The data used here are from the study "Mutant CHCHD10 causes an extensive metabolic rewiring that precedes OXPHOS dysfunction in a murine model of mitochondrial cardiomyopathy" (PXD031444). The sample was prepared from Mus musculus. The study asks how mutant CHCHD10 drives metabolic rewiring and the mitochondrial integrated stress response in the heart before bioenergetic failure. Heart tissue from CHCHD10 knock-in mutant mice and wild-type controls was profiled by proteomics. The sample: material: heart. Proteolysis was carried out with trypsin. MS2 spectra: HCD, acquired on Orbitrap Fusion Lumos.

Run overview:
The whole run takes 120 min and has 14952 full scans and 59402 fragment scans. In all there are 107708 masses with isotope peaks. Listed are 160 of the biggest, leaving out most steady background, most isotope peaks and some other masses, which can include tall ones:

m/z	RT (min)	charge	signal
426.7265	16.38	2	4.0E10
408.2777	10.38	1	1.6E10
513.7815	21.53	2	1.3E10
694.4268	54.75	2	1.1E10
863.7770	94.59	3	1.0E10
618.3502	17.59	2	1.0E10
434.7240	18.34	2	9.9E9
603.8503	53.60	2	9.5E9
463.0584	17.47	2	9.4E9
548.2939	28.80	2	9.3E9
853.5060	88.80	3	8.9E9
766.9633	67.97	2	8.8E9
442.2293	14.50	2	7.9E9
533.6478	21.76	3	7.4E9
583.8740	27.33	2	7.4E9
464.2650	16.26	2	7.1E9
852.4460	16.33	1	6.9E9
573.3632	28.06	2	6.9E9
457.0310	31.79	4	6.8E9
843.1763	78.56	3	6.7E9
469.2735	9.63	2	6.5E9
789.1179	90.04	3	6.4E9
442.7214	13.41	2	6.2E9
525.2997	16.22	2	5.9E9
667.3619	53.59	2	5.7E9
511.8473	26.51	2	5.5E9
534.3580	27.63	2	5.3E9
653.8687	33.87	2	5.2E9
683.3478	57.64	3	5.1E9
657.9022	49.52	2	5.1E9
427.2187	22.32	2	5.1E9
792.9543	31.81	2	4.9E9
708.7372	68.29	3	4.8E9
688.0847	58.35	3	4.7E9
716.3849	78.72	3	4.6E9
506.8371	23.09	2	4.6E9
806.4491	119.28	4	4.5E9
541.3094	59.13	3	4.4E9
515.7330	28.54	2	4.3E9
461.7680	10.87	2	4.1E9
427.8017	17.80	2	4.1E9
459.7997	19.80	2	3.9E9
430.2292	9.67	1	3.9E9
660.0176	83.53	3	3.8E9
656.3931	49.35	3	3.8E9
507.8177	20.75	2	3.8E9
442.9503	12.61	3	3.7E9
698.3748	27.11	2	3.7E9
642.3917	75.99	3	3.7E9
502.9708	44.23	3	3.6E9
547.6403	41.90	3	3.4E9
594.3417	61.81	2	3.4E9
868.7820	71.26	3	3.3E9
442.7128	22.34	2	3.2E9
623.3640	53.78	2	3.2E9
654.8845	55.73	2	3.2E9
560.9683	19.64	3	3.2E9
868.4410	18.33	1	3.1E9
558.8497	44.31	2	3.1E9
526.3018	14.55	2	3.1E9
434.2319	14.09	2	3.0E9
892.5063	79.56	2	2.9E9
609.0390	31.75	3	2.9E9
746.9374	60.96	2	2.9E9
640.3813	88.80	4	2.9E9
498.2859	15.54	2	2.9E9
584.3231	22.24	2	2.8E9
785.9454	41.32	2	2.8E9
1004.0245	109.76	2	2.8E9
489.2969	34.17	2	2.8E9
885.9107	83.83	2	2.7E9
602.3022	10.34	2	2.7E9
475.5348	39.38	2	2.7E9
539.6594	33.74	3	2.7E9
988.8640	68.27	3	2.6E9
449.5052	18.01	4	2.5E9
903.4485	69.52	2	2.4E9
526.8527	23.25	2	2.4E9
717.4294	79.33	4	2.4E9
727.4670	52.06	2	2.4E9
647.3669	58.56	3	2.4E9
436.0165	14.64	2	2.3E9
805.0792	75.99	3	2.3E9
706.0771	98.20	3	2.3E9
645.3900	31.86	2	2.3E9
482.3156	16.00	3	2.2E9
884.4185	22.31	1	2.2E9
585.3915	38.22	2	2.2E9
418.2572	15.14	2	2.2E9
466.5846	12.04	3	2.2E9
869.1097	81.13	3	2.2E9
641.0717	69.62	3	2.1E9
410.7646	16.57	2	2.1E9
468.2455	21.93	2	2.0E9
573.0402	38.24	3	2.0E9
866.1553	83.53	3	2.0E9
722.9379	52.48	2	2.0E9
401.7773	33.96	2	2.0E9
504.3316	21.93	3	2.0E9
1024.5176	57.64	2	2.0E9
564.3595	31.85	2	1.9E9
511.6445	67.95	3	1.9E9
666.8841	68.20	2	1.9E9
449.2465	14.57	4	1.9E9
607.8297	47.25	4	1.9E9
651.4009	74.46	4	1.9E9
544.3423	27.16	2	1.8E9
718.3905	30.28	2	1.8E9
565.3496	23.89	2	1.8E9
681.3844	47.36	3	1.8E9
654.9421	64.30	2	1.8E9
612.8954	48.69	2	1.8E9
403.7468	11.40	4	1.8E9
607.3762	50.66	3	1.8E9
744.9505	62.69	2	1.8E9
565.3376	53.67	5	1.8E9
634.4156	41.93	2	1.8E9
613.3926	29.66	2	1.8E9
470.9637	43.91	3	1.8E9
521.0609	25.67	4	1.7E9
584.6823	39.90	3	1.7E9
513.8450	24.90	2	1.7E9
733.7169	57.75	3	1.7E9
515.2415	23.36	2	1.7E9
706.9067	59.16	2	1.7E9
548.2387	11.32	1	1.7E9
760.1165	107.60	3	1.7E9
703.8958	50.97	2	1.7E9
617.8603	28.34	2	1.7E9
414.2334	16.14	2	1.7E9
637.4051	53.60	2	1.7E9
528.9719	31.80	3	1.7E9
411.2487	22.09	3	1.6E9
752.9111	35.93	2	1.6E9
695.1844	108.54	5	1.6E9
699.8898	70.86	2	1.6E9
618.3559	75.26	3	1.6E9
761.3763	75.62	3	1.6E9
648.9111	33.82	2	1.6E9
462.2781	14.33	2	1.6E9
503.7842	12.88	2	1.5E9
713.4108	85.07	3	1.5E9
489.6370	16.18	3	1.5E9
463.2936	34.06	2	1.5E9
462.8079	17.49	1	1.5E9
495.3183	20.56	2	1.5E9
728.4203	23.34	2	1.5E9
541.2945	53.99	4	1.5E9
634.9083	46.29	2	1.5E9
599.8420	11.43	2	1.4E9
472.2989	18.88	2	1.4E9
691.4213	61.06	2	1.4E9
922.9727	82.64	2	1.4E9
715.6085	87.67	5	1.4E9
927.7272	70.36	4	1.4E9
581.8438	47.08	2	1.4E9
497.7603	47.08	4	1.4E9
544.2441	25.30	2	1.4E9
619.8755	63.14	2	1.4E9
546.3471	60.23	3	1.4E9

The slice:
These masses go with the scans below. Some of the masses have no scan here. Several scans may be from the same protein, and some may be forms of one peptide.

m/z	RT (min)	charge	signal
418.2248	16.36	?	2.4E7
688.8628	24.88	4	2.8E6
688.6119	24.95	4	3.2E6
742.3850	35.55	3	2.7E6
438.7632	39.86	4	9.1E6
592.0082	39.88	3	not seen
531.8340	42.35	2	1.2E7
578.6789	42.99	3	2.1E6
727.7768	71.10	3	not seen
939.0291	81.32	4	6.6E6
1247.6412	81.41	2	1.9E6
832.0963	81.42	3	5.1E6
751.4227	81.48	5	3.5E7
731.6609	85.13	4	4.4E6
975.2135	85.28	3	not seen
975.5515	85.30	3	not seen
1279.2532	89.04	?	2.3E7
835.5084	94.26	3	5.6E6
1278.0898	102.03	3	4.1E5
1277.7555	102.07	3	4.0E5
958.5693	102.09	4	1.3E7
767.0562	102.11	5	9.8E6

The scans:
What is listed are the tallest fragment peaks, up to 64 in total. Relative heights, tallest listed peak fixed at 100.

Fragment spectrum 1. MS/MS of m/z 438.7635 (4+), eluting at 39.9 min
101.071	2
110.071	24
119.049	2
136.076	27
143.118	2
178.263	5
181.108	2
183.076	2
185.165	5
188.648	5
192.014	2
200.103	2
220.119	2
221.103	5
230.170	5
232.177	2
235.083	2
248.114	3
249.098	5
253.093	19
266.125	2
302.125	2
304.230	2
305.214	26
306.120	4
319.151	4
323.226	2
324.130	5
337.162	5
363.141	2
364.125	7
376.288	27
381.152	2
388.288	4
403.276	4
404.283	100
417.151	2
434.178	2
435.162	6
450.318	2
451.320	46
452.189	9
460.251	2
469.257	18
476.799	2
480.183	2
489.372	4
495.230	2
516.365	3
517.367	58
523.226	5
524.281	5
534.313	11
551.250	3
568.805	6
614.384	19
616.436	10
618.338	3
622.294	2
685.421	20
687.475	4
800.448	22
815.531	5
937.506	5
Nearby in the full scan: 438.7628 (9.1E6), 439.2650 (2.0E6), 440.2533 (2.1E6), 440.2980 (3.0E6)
Identified fragments:
  451.320 y1
  614.384 y2
  685.421 y3
  800.448 y4
  937.506 y5
  469.257 y5 2+
  568.805 y7 2+
  618.338 y8 2+
  404.283 b1
  517.367 b2
  616.436 b3
  687.475 b4
  815.531 b5
  476.799 b6 2+
  534.313 b7 2+
  460.251 y5-H2O 2+
  524.281 y6-H2O 2+
  376.288 a1
  489.372 a2
  200.103 internal-AQ
  253.093 internal-HD
  266.125 internal-QH
  324.130 internal-HDA
  337.162 internal-AQH
  381.152 internal-QHD
  452.189 internal-AQHD
  101.071 imm Q
  110.071 imm H
  136.076 imm Y
  305.214 tag ion
Best candidate: (+304.21)-VLVAQHDAYK(+304.21) (near certain)

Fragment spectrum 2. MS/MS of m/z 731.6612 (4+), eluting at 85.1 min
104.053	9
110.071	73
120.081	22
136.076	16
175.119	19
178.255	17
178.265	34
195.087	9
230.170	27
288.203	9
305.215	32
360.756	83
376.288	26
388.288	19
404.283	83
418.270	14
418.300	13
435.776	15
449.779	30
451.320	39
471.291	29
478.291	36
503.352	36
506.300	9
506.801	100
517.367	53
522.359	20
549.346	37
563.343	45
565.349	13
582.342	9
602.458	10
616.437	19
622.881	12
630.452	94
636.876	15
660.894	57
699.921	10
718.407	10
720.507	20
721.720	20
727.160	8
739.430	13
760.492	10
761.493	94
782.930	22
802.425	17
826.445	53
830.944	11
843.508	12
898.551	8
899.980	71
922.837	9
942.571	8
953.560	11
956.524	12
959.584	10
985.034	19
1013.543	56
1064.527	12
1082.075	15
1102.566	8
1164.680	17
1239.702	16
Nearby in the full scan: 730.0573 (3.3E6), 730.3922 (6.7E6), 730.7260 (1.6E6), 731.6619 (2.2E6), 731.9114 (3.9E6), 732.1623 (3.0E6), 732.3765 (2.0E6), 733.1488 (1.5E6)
Identified fragments:
  451.320 y1
  720.507 y3
  360.756 y3 2+
  418.270 y4 2+
  660.894 y9 2+
  718.407 y10 2+
  782.930 y11 2+
  826.445 y12 2+
  899.980 y13 2+
  956.524 y14 2+
  985.034 y15 2+
  1013.543 y16 2+
  1082.075 y17 2+
  721.720 y17 3+
  404.283 b1
  517.367 b2
  630.452 b3
  761.493 b4
  898.551 b5
  449.779 b5 2+
  478.291 b6 2+
  506.801 b7 2+
  563.343 b8 2+
  636.876 b9 2+
  802.425 b12 2+
  830.944 b13 2+
  1102.566 b18 2+
  376.288 a1
  602.458 a3
  727.160 parent-H2O 4+
  195.087 internal-HG
  104.053 imm M
  110.071 imm H
  120.081 imm F
  305.215 tag ion
Best candidate: (+304.21)-VLIMHGGLFSEDGVTLDDIRK(+304.21) (near certain)

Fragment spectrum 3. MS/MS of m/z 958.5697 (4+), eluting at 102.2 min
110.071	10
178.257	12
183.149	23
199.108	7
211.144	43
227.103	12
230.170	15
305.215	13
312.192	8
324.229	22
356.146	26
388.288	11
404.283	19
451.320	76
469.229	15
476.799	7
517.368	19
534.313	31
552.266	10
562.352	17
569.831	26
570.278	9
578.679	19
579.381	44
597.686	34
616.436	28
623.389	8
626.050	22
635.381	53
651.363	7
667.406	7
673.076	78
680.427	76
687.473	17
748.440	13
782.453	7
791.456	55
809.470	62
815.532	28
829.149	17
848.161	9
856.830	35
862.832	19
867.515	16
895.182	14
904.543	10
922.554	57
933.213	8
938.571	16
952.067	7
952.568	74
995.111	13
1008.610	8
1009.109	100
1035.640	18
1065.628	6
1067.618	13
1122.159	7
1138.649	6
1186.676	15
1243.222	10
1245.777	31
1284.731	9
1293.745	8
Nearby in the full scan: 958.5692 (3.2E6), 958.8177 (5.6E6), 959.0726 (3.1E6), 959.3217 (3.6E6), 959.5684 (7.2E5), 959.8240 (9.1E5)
Relative to scan 1, this peptide measures about 2079.22 Da heavier. Shared peaks include scan 1's b1, b2, b3, b4, b5, b6 2+, b7 2+ and y1.
Identified fragments:
  451.320 y1
  579.381 y2
  680.427 y3
  809.470 y4
  922.554 y5
  1035.640 y6
  1245.777 y8
  623.389 y8 2+
  404.283 b1
  517.368 b2
  616.436 b3
  687.473 b4
  815.532 b5
  476.799 b6 2+
  1067.618 b7
  534.313 b7 2+
  1138.649 b8
  569.831 b8 2+
  651.363 b9 2+
  867.515 b10 2+
  578.679 b10 3+
  597.686 b11 3+
  952.568 b12 2+
  635.381 b12 3+
  1009.109 b13 2+
  673.076 b13 3+
  1122.159 b15 2+
  748.440 b15 3+
  1186.676 b16 2+
  791.456 b16 3+
  1243.222 b17 2+
  829.149 b17 3+
  1293.745 b18 2+
  862.832 b18 3+
  895.182 b19 3+
  562.352 y2-NH3
  904.543 y5-H2O
  1284.731 b18-H2O 2+
  183.149 internal-LP-CO
  199.108 internal-TP
  211.144 internal-LP
  227.103 internal-PE
  312.192 internal-LTP
  324.229 internal-LLP
  356.146 internal-PEE
  469.229 internal-LPEE
  570.278 internal-PEELT
  667.406 internal-AYK(+304.21)
  110.071 imm H
  305.215 tag ion
Best candidate: (+304.21)-VLVAQHDAYK(+304.21)GLLPEELTPLILETQK(+304.21) (near certain)

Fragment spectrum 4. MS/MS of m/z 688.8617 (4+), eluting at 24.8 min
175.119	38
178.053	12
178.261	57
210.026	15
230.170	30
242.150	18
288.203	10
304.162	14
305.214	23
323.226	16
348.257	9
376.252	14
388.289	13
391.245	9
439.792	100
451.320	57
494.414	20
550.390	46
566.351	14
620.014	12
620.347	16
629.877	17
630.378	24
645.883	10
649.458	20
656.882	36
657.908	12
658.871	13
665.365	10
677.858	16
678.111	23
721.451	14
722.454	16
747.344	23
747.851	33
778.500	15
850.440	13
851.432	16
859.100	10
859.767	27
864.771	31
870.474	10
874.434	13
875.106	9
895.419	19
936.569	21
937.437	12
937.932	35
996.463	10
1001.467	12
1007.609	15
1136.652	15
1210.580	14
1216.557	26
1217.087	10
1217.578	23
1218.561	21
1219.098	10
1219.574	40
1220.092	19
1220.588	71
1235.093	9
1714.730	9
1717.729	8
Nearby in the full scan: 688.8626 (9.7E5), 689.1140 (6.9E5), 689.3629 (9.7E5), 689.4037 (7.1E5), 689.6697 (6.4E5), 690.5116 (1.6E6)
Identified fragments:
  175.119 y1
  439.792 y5 2+
  629.877 y9 2+
  895.419 b5
  996.463 b6
  747.344 b10 2+
  937.437 b14 2+
  859.767 b18 3+
  305.214 tag ion
  630.378 y9 2+ M+1
  747.851 b10 2+ M+1
  937.932 b14 2+ M+1
Best candidate: (+304.21)-TEC(+57.02)AETPRDEPPADGTLK(+304.21)R at M+1 (toss-up)

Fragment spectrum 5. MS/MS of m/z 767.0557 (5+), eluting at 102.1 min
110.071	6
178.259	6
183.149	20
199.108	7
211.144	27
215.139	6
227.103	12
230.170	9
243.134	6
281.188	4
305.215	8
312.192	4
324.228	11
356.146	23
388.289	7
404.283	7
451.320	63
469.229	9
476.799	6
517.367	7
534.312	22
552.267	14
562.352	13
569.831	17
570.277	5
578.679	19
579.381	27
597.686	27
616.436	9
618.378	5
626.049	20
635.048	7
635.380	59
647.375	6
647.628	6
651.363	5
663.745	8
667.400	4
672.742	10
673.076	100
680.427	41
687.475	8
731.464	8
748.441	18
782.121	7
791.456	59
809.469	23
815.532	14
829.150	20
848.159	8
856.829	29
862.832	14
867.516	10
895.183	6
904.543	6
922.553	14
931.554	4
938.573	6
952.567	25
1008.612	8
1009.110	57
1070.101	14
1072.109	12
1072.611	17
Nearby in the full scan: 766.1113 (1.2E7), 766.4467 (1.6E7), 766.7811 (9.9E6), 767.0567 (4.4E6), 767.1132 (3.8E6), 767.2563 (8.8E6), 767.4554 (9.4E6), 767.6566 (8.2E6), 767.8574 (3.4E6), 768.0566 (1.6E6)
Same neutral mass as scan 3, in a different charge state and at about the same time. Recurring here: that scan's b17 3+, b18 3+, b19 3+, y1, y2, y3, y4 and y5.
Identified fragments:
  451.320 y1
  579.381 y2
  680.427 y3
  809.469 y4
  922.553 y5
  1072.611 y23 3+
  404.283 b1
  517.367 b2
  616.436 b3
  687.475 b4
  815.532 b5
  476.799 b6 2+
  534.312 b7 2+
  569.831 b8 2+
  651.363 b9 2+
  867.516 b10 2+
  578.679 b10 3+
  597.686 b11 3+
  952.567 b12 2+
  635.380 b12 3+
  1009.110 b13 2+
  673.076 b13 3+
  748.441 b15 3+
  791.456 b16 3+
  829.150 b17 3+
  862.832 b18 3+
  895.183 b19 3+
  562.352 y2-NH3
  904.543 y5-H2O
  183.149 internal-LP-CO
  199.108 internal-TP
  211.144 internal-LP
  215.139 internal-LT
  227.103 internal-PE
  243.134 internal-EL
  312.192 internal-LTP
  324.228 internal-LLP
  356.146 internal-PEE
  469.229 internal-LPEE
  570.277 internal-PEELT
  667.400 internal-PLILET
  110.071 imm H
  305.215 tag ion
Best candidate: (+304.21)-VLVAQHDAYK(+304.21)GLLPEELTPLILETQK(+304.21) (near certain)

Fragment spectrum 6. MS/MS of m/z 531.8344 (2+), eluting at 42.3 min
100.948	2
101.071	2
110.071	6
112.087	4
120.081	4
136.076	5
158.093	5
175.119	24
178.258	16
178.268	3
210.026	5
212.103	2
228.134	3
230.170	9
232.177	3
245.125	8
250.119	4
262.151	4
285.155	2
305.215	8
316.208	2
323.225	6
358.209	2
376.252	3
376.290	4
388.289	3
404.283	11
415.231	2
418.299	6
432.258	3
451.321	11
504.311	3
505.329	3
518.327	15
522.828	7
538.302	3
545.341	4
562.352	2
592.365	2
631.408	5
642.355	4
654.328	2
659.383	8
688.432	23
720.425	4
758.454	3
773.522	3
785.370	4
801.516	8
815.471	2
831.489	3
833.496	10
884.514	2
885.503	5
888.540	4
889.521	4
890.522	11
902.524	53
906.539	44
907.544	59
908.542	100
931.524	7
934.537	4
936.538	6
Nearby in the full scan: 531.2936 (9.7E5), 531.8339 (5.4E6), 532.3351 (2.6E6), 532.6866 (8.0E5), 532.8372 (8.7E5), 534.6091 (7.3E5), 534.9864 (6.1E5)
Identified fragments:
  175.119 y1
  262.151 y2
  432.258 y4
  545.341 y5
  659.383 y6
  404.283 b1
  518.327 b2
  631.408 b3
  688.432 b4
  801.516 b5
  888.540 b6
  158.093 y1-NH3
  245.125 y2-NH3
  358.209 y3-NH3
  415.231 y4-NH3
  642.355 y6-NH3
  376.290 a1
  773.522 a5
  522.828 parent-H2O 2+
  285.155 internal-NLG
  112.087 imm R-NH3
  305.215 tag ion
Best candidate: (+304.21)-VNLGLSR (near certain)

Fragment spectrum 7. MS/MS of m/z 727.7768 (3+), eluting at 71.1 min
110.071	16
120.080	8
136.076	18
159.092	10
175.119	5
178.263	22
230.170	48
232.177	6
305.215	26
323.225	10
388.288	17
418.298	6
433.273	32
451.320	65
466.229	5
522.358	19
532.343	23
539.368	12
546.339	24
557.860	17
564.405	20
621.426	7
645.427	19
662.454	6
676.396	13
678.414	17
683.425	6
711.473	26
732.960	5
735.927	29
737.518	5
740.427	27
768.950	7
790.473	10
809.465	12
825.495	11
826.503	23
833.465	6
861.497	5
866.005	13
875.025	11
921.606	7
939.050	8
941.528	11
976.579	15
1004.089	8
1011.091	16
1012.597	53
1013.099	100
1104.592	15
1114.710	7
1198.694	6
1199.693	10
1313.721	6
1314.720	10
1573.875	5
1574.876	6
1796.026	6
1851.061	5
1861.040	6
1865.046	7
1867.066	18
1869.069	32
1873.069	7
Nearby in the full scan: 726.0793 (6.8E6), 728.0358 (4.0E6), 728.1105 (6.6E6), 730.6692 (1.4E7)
Identified fragments:
  451.320 y1
  564.405 y2
  711.473 y3
  826.503 y4
  941.528 y5
  1104.592 y6
  768.950 y7 2+
  825.495 y8 2+
  875.025 y9 2+
  433.273 b1
  532.343 b2
  645.427 b3
  539.368 b4 2+
  678.414 b6 2+
  735.927 b7 2+
  809.465 b8 2+
  866.005 b9 2+
  120.080 imm F
  136.076 imm Y
  305.215 tag ion
Best candidate: (+304.21)-QVLK(+304.21)YDDFLK(+304.21) (near certain)

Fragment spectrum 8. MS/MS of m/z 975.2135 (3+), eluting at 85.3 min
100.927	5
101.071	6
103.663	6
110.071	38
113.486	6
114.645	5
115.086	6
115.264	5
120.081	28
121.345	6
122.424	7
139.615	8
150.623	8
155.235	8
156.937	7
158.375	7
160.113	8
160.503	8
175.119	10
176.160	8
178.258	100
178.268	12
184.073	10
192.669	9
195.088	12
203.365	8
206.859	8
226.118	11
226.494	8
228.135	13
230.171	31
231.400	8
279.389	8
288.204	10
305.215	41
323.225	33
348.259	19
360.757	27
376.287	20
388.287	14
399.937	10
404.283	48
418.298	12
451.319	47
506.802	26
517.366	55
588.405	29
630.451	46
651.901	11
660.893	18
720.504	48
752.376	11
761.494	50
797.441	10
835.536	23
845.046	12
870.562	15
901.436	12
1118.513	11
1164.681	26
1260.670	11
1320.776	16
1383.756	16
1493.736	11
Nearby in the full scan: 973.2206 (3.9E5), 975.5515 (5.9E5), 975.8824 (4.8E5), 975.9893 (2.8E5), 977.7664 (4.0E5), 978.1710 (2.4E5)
The same neutral mass as scan 2, in a different charge state and at about the same time. Shared peaks include that scan's b2, b3, b4, b7 2+, y1, y3, y3 2+ and y9 2+.
Identified fragments:
  451.319 y1
  720.504 y3
  360.757 y3 2+
  835.536 y4
  1164.681 y7
  1320.776 y9
  660.893 y9 2+
  1260.670 y20 2+
  404.283 b1
  517.366 b2
  630.451 b3
  761.494 b4
  506.802 b7 2+
  376.287 a1
  195.088 internal-HG
  228.135 internal-GGL
  110.071 imm H
  120.081 imm F
  305.215 tag ion
Best candidate: (+304.21)-VLIMHGGLFSEDGVTLDDIRK(+304.21) (near certain)

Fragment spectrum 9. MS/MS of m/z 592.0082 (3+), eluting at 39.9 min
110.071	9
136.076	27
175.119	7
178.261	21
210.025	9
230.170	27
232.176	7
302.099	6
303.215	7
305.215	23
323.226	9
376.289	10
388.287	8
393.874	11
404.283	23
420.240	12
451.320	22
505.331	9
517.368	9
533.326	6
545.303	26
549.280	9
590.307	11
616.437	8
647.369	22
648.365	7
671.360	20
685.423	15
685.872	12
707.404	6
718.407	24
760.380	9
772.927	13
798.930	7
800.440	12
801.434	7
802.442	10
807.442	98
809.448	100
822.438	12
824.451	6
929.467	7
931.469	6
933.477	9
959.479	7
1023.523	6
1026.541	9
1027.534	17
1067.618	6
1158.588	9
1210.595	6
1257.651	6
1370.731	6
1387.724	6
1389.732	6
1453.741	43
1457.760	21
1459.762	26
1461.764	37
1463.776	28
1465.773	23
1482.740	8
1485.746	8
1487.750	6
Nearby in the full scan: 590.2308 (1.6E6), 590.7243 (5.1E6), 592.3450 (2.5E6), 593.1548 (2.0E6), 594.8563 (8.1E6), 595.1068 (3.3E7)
Compared with scan 1, the neutral mass is about 21.98 Da heavier. Recurring here: scan 1's b1, b2, b3, y1 and y3. Shifted by that mass, divided by the ion's charge: scan 1's b7 2+ to 545.303, y4 to 822.438, y5 to 959.479.
Identified fragments:
  451.320 y1
  685.423 y3
  822.438 y4
  959.479 y5
  1158.588 y7
  1257.651 y8
  1370.731 y9
  685.872 y9 2+
  404.283 b1
  517.368 b2
  616.437 b3
  545.303 b7 2+
  376.289 a1
  110.071 imm H
  136.076 imm Y
  305.215 tag ion
Best candidate: (+304.21)-VLVAQHDAYK(+304.21) with a sodium ion in place of a proton (+21.982 Da); the site is not settled (very likely)

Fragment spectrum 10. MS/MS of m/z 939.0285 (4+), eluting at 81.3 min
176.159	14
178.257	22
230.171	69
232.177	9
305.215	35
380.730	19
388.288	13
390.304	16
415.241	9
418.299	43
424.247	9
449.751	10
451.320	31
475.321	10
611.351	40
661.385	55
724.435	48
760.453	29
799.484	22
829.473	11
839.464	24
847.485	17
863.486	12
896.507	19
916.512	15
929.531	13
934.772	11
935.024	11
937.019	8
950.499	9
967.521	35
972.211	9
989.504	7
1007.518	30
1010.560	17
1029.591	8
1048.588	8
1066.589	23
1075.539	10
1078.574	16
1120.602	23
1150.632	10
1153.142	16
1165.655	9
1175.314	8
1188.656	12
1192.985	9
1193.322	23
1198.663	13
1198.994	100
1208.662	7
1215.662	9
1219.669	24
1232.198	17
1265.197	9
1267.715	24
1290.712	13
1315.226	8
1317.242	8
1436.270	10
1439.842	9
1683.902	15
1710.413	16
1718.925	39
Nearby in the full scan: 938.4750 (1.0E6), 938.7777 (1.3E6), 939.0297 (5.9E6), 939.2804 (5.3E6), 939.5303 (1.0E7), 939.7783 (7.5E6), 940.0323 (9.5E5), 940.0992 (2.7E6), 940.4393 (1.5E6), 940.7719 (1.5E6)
Identified fragments:
  451.320 y1
  611.351 y2
  724.435 y3
  839.464 y4
  967.521 y5
  1066.589 y6
  1165.655 y7
  799.484 y8 2+
  937.019 y10 2+
  1232.198 y13 2+
  1267.715 y14 2+
  1317.242 y15 2+
  418.299 b1
  475.321 b2
  661.385 b4
  760.453 b5
  847.485 b6
  1007.518 b7
  1120.602 b8
  1219.669 b9
  1290.712 b10
  1078.574 b15 2+
  863.486 b16 3+
  896.507 b17 3+
  929.531 b18 3+
  972.211 b19 3+
  1010.560 b20 3+
  950.499 y5-NH3
  1048.588 y6-H2O
  829.473 b6-H2O
  989.504 b7-H2O
  390.304 a1
  934.772 parent-NH3 4+
  305.215 tag ion
  935.024 parent-NH3 4+ M+1
Best candidate: (+304.21)-LGGEVSC(+57.02)LVAGTK(+304.21)C(+57.02)DK(+304.21)VVQDLC(+57.02)K(+304.21) (near certain)

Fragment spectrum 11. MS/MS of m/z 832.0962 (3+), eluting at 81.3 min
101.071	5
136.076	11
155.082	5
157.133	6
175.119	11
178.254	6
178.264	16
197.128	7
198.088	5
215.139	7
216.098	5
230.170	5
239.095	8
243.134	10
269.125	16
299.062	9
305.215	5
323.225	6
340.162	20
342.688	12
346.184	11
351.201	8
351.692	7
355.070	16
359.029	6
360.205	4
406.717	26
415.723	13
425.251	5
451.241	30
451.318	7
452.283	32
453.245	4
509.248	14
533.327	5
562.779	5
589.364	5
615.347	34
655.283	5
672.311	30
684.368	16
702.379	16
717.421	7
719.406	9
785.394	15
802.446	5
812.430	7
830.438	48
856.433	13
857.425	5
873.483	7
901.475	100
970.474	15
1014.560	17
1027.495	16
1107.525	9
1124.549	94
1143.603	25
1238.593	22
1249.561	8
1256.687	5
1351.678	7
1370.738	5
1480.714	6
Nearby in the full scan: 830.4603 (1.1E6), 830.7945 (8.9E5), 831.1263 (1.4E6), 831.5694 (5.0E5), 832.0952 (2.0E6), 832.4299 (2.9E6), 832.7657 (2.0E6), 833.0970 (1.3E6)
Identified fragments:
  175.119 y1
  346.184 y3
  509.248 y4
  672.311 y5
  785.394 y6
  856.433 y7
  970.474 y8
  1027.495 y9
  1124.549 y10
  562.779 y10 2+
  1238.593 y11
  1351.678 y12
  1480.714 y13
  452.283 b1
  615.347 b2
  702.379 b3
  830.438 b4
  901.475 b5
  1014.560 b6
  1143.603 b7
  1256.687 b8
  1370.738 b9
  655.283 y5-NH3
  1107.525 y10-NH3
  684.368 b3-H2O
  812.430 b4-H2O
  802.446 a4
  873.483 a5
  155.082 internal-PG
  198.088 internal-SQ-H2O
  215.139 internal-IE-CO
  216.098 internal-SQ
  243.134 internal-IE
  269.125 internal-NPG
  340.162 internal-PGNA
  453.245 internal-PGNAI
  101.071 imm Q
  136.076 imm Y
  305.215 tag ion
Best candidate: (+304.21)-FYSQAIELNPGNAIYYGNR (near certain)

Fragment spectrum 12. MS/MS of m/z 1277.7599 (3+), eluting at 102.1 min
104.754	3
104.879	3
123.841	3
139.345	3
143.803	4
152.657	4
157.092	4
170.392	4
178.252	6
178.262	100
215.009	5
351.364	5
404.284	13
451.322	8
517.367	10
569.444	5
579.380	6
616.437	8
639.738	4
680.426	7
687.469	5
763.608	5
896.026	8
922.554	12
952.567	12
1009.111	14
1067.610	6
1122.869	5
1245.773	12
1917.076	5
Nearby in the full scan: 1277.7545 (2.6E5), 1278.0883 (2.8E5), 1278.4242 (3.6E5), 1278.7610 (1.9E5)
Same neutral mass as scan 3, in a different charge state and at about the same time. The peaks in common include that scan's b7, b12 2+, b13 2+, y1, y2, y3, y5 and y8.
Identified fragments:
  451.322 y1
  579.380 y2
  680.426 y3
  922.554 y5
  1245.773 y8
  404.284 b1
  517.367 b2
  616.437 b3
  687.469 b4
  1067.610 b7
  896.026 b11 2+
  952.567 b12 2+
  1009.111 b13 2+
Best candidate: (+304.21)-VLVAQHDAYK(+304.21)GLLPEELTPLILETQK(+304.21) (near certain)

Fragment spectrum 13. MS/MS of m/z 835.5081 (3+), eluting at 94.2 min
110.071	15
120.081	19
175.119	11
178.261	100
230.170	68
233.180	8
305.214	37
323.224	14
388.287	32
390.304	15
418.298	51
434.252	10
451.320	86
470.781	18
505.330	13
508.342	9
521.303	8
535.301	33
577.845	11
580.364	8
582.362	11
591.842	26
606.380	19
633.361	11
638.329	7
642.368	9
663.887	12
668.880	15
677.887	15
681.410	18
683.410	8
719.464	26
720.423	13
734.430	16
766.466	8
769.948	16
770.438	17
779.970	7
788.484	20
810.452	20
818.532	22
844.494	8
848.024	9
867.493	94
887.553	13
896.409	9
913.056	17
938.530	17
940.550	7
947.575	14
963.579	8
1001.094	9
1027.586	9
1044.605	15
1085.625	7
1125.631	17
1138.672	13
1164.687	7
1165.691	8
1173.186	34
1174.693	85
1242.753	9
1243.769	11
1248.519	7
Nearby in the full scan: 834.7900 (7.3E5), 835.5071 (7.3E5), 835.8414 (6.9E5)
Identified fragments:
  451.320 y1
  580.364 y2
  681.410 y3
  810.452 y4
  1242.753 y5
  418.298 b1
  505.330 b2
  606.380 b3
  719.464 b4
  818.532 b5
  947.575 b6
  848.024 b10 2+
  390.304 a1
  305.214 tag ion
Best candidate: (+304.21)-LSTLVETTLK(+304.21)ETEK(+304.21) (near certain)

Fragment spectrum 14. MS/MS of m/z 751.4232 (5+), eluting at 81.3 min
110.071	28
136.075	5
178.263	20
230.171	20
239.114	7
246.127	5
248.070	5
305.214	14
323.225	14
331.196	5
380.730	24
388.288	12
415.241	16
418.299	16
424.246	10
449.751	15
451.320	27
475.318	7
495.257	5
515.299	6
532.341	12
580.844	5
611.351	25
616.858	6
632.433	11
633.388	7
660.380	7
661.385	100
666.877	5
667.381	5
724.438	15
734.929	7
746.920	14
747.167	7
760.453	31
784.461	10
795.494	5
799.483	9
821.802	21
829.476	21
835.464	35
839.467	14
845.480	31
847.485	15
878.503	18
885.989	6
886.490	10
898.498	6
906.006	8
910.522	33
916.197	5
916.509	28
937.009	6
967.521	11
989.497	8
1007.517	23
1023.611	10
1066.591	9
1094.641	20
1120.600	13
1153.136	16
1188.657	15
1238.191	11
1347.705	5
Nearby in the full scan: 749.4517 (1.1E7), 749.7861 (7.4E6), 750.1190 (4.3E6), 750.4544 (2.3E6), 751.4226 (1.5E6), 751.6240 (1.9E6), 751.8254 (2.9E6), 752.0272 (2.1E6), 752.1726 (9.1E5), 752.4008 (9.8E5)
Same neutral mass as scan 10, at another charge and at about the same time. Shared peaks include scan 10's y1, y2, y3, y4, y5, y6, y8 2+ and y10 2+.
Identified fragments:
  451.320 y1
  611.351 y2
  724.438 y3
  839.467 y4
  967.521 y5
  1066.591 y6
  799.483 y8 2+
  937.009 y10 2+
  821.802 y13 3+
  845.480 y14 3+
  878.503 y15 3+
  916.197 y16 3+
  418.299 b1
  475.318 b2
  532.341 b3
  661.385 b4
  760.453 b5
  847.485 b6
  1007.517 b7
  1120.600 b8
  829.476 b6-H2O
  989.497 b7-H2O
  633.388 a4
  248.070 internal-SC(+57.02)
  305.214 tag ion
Best candidate: (+304.21)-LGGEVSC(+57.02)LVAGTK(+304.21)C(+57.02)DK(+304.21)VVQDLC(+57.02)K(+304.21) (near certain)

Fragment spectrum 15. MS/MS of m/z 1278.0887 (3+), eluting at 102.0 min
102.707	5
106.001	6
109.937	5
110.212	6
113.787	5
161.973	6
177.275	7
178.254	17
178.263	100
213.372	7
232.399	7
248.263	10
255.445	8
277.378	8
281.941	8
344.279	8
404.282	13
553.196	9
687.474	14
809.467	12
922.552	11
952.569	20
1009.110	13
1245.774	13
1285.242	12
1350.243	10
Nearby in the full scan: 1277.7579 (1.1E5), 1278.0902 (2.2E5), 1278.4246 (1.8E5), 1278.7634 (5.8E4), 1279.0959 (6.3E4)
Identified fragments:
  809.467 y4
  922.552 y5
  1245.774 y8
  404.282 b1
  687.474 b4
  952.569 b12 2+
  1009.110 b13 2+
  1285.242 b18-NH3 2+
Best candidate: (+304.21)-VLVAQHDAYK(+304.21)GLLPEELTPLILETQK(+304.21) at M+1 (very likely)

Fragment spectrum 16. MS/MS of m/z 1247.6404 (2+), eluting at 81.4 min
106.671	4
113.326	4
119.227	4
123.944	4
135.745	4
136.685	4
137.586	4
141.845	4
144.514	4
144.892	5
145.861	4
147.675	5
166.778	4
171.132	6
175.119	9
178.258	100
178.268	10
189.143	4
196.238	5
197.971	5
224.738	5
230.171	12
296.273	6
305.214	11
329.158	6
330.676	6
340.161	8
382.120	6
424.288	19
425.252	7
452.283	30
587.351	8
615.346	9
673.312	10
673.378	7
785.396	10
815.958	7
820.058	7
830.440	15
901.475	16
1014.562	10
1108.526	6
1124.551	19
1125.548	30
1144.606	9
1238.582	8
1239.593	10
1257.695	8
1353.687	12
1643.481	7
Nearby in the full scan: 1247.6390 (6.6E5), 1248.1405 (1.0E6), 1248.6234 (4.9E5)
Same neutral mass as scan 11, at another charge and at about the same time. The peaks in common include scan 11's b2, b4, b5, b6, y1, y6, y10 and y11.
Identified fragments:
  175.119 y1
  785.396 y6
  1124.551 y10
  1238.582 y11
  452.283 b1
  615.346 b2
  830.440 b4
  901.475 b5
  1014.562 b6
  329.158 y3-NH3
  424.288 a1
  587.351 a2
  340.161 internal-PGNA
  305.214 tag ion
  1239.593 y11 M+1
Best candidate: (+304.21)-FYSQAIELNPGNAIYYGNR (near certain)

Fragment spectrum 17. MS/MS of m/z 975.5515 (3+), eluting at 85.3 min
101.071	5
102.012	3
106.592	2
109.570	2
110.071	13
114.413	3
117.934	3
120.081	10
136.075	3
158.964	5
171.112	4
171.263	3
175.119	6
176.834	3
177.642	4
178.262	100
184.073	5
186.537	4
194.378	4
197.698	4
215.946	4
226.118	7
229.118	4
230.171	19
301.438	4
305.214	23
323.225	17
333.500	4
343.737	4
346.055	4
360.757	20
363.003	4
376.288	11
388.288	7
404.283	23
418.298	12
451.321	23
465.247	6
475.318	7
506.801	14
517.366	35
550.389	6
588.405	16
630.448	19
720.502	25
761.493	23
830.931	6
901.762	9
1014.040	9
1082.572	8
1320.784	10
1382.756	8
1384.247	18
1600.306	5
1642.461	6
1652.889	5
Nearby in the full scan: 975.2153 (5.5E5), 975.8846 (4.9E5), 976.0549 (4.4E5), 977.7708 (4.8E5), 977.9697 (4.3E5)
Identified fragments:
  451.321 y1
  720.502 y3
  360.757 y3 2+
  1320.784 y9
  404.283 b1
  517.366 b2
  630.448 b3
  761.493 b4
  506.801 b7 2+
  830.931 b13 2+
  376.288 a1
  110.071 imm H
  120.081 imm F
  305.214 tag ion
Best candidate: (+304.21)-VLIMHGGLFSEDGVTLDDIRK(+304.21) at M+1 (very likely)

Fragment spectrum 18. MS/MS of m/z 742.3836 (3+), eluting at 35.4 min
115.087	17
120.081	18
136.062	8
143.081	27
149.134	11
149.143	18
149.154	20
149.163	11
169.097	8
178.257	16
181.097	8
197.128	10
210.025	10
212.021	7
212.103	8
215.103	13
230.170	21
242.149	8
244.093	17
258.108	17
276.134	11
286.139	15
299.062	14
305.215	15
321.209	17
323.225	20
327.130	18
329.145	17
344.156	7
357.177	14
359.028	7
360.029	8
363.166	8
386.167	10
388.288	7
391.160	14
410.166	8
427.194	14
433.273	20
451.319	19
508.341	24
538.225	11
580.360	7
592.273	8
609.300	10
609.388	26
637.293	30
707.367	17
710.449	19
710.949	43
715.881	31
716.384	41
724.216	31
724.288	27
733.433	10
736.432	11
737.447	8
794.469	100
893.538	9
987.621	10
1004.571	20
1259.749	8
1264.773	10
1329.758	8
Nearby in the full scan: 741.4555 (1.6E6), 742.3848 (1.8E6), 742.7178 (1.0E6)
Identified fragments:
  451.319 y1
  508.341 y2
  609.388 y3
  737.447 y4
  794.469 y5
  893.538 y6
  143.081 b2
  242.149 b3
  357.177 b4
  1004.571 y7-NH3
  115.087 a2
  244.093 internal-DAG
  276.134 internal-AGF
  286.139 internal-AVD
  327.130 internal-PND
  344.156 internal-GQTG
  391.160 internal-DAGF
  120.081 imm F
  305.215 tag ion
Best candidate: AAVDAGFVPNDM(+15.99)QVGQTGK(+304.21) (likely) / AAVDAGFVP(+15.99)NDMQVGQTGK(+304.21) (long shot)
The peaks do not settle the modification site.

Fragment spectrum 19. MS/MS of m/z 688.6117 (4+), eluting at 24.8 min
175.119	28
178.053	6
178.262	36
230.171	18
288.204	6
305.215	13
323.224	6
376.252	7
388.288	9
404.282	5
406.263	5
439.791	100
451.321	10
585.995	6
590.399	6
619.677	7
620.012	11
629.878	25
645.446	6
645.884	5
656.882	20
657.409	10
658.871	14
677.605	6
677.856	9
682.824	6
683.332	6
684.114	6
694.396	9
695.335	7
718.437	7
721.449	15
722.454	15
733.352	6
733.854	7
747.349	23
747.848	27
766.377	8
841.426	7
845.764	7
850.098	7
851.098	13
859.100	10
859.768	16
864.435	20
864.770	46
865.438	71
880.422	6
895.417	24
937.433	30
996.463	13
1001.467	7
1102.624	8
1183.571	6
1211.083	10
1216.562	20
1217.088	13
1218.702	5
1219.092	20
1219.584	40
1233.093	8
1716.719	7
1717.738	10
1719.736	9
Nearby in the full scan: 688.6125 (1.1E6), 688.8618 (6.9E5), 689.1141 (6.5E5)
Identified fragments:
  175.119 y1
  439.791 y5 2+
  629.878 y9 2+
  694.396 y10 2+
  585.995 y13 3+
  619.677 y14 3+
  406.263 b1
  695.335 b3
  766.377 b4
  895.417 b5
  996.463 b6
  682.824 b9 2+
  747.349 b10 2+
  937.433 b14 2+
  859.768 b18 3+
  590.399 y2-NH3
  684.114 parent-H2O 4+
  305.215 tag ion
  620.012 y14 3+ M+1
  683.332 b9 2+ M+1
  747.848 b10 2+ M+1
Best candidate: (+304.21)-TEC(+57.02)AETPRDEPPADGTLK(+304.21)R (near certain)

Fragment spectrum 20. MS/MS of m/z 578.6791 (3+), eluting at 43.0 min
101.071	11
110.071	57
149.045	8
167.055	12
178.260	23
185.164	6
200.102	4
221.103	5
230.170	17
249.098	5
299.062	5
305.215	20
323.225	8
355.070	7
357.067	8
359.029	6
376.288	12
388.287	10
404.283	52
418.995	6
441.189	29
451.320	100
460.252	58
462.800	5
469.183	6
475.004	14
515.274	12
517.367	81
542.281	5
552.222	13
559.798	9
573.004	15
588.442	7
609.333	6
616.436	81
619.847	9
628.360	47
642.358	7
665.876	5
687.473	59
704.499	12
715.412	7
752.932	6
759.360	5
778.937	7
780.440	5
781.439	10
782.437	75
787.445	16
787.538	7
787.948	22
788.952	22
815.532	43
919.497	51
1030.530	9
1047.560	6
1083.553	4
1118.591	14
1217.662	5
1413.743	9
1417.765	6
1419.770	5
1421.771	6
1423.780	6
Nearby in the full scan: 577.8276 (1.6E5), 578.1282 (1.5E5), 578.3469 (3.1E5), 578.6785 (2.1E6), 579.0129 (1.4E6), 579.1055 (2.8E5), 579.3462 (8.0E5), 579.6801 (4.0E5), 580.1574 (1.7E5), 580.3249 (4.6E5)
Relative to scan 1, the neutral mass is about 18.01 Da lighter. Recurring here: scan 1's b1, b2, b3, b4, b5 and y1. Moved by the same mass, divided by the ion's charge: that scan's y4 to 782.437, y5 to 919.497, y5 2+ to 460.252, y7 2+ to 559.798, y8 2+ to 609.333.
Identified fragments:
  451.320 y1
  782.437 y4
  919.497 y5
  460.252 y5 2+
  1047.560 y6
  1118.591 y7
  559.798 y7 2+
  1217.662 y8
  609.333 y8 2+
  665.876 y9 2+
  404.283 b1
  517.367 b2
  616.436 b3
  687.473 b4
  815.532 b5
  642.358 b9 2+
  1030.530 y6-NH3
  515.274 y6-H2O 2+
  376.288 a1
  588.442 a3
  787.538 a5
  573.004 parent-NH3 3+
  200.102 internal-AQ
  469.183 internal-HD(-18.01)AY
  101.071 imm Q
  110.071 imm H
  305.215 tag ion
Best candidate: (+304.21)-VLVAQHD(-18.01)AYK(+304.21) (very likely)

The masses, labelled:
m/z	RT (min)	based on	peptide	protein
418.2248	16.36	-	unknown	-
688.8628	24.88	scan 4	(+304.21)-TEC(+57.02)AETPRDEPPADGTLK(+304.21)R at M+1 (only a guess)	Ppp5c, if the peptide is right
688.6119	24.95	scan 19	(+304.21)-TEC(+57.02)AETPRDEPPADGTLK(+304.21)R	Ppp5c
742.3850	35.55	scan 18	AAVDAGFVPNDM(+15.99)QVGQTGK(+304.21) (site uncertain)	Etfa
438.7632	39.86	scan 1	(+304.21)-VLVAQHDAYK(+304.21)	Etfa
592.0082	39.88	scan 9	(+304.21)-VLVAQHDAYK(+304.21), carrying a sodium ion in place of a proton (+21.982 Da) at an undetermined site	Etfa
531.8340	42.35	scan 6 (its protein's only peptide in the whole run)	(+304.21)-VNLGLSR	Tmem141 (rests on one peptide)
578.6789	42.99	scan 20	(+304.21)-VLVAQHD(-18.01)AYK(+304.21)	Etfa
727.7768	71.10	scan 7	(+304.21)-QVLK(+304.21)YDDFLK(+304.21)	Arhgap1
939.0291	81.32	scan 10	(+304.21)-LGGEVSC(+57.02)LVAGTK(+304.21)C(+57.02)DK(+304.21)VVQDLC(+57.02)K(+304.21)	Etfa
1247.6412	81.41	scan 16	(+304.21)-FYSQAIELNPGNAIYYGNR	Ppp5c
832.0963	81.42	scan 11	(+304.21)-FYSQAIELNPGNAIYYGNR	Ppp5c
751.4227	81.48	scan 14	(+304.21)-LGGEVSC(+57.02)LVAGTK(+304.21)C(+57.02)DK(+304.21)VVQDLC(+57.02)K(+304.21)	Etfa
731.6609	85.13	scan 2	(+304.21)-VLIMHGGLFSEDGVTLDDIRK(+304.21)	Ppp5c
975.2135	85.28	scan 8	(+304.21)-VLIMHGGLFSEDGVTLDDIRK(+304.21)	Ppp5c
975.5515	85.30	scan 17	(+304.21)-VLIMHGGLFSEDGVTLDDIRK(+304.21) at M+1	Ppp5c
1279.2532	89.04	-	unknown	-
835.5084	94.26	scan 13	(+304.21)-LSTLVETTLK(+304.21)ETEK(+304.21)	Ppp5c
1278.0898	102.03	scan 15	(+304.21)-VLVAQHDAYK(+304.21)GLLPEELTPLILETQK(+304.21) at M+1	Etfa
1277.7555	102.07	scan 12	(+304.21)-VLVAQHDAYK(+304.21)GLLPEELTPLILETQK(+304.21)	Etfa
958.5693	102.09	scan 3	(+304.21)-VLVAQHDAYK(+304.21)GLLPEELTPLILETQK(+304.21)	Etfa
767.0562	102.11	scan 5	(+304.21)-VLVAQHDAYK(+304.21)GLLPEELTPLILETQK(+304.21)	Etfa

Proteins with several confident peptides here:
- Scans 1, 3, 5, 9, 10, 12, 14, 15, 18 and 20: 4 peptides of Electron transfer flavoprotein subunit alpha, mitochondrial (Etfa, Q99LC5). These scans cover residues 47-69, 76-101 and 250-268 of its 333 residues.
- Scans 2, 8, 11, 13, 16, 17 and 19: 4 peptides of Serine/threonine-protein phosphatase 5 (Ppp5c, Q60676). These scans cover residues 9-27, 50-68, 223-236 and 348-368 of its 499 residues. Scan 4 may belong here too.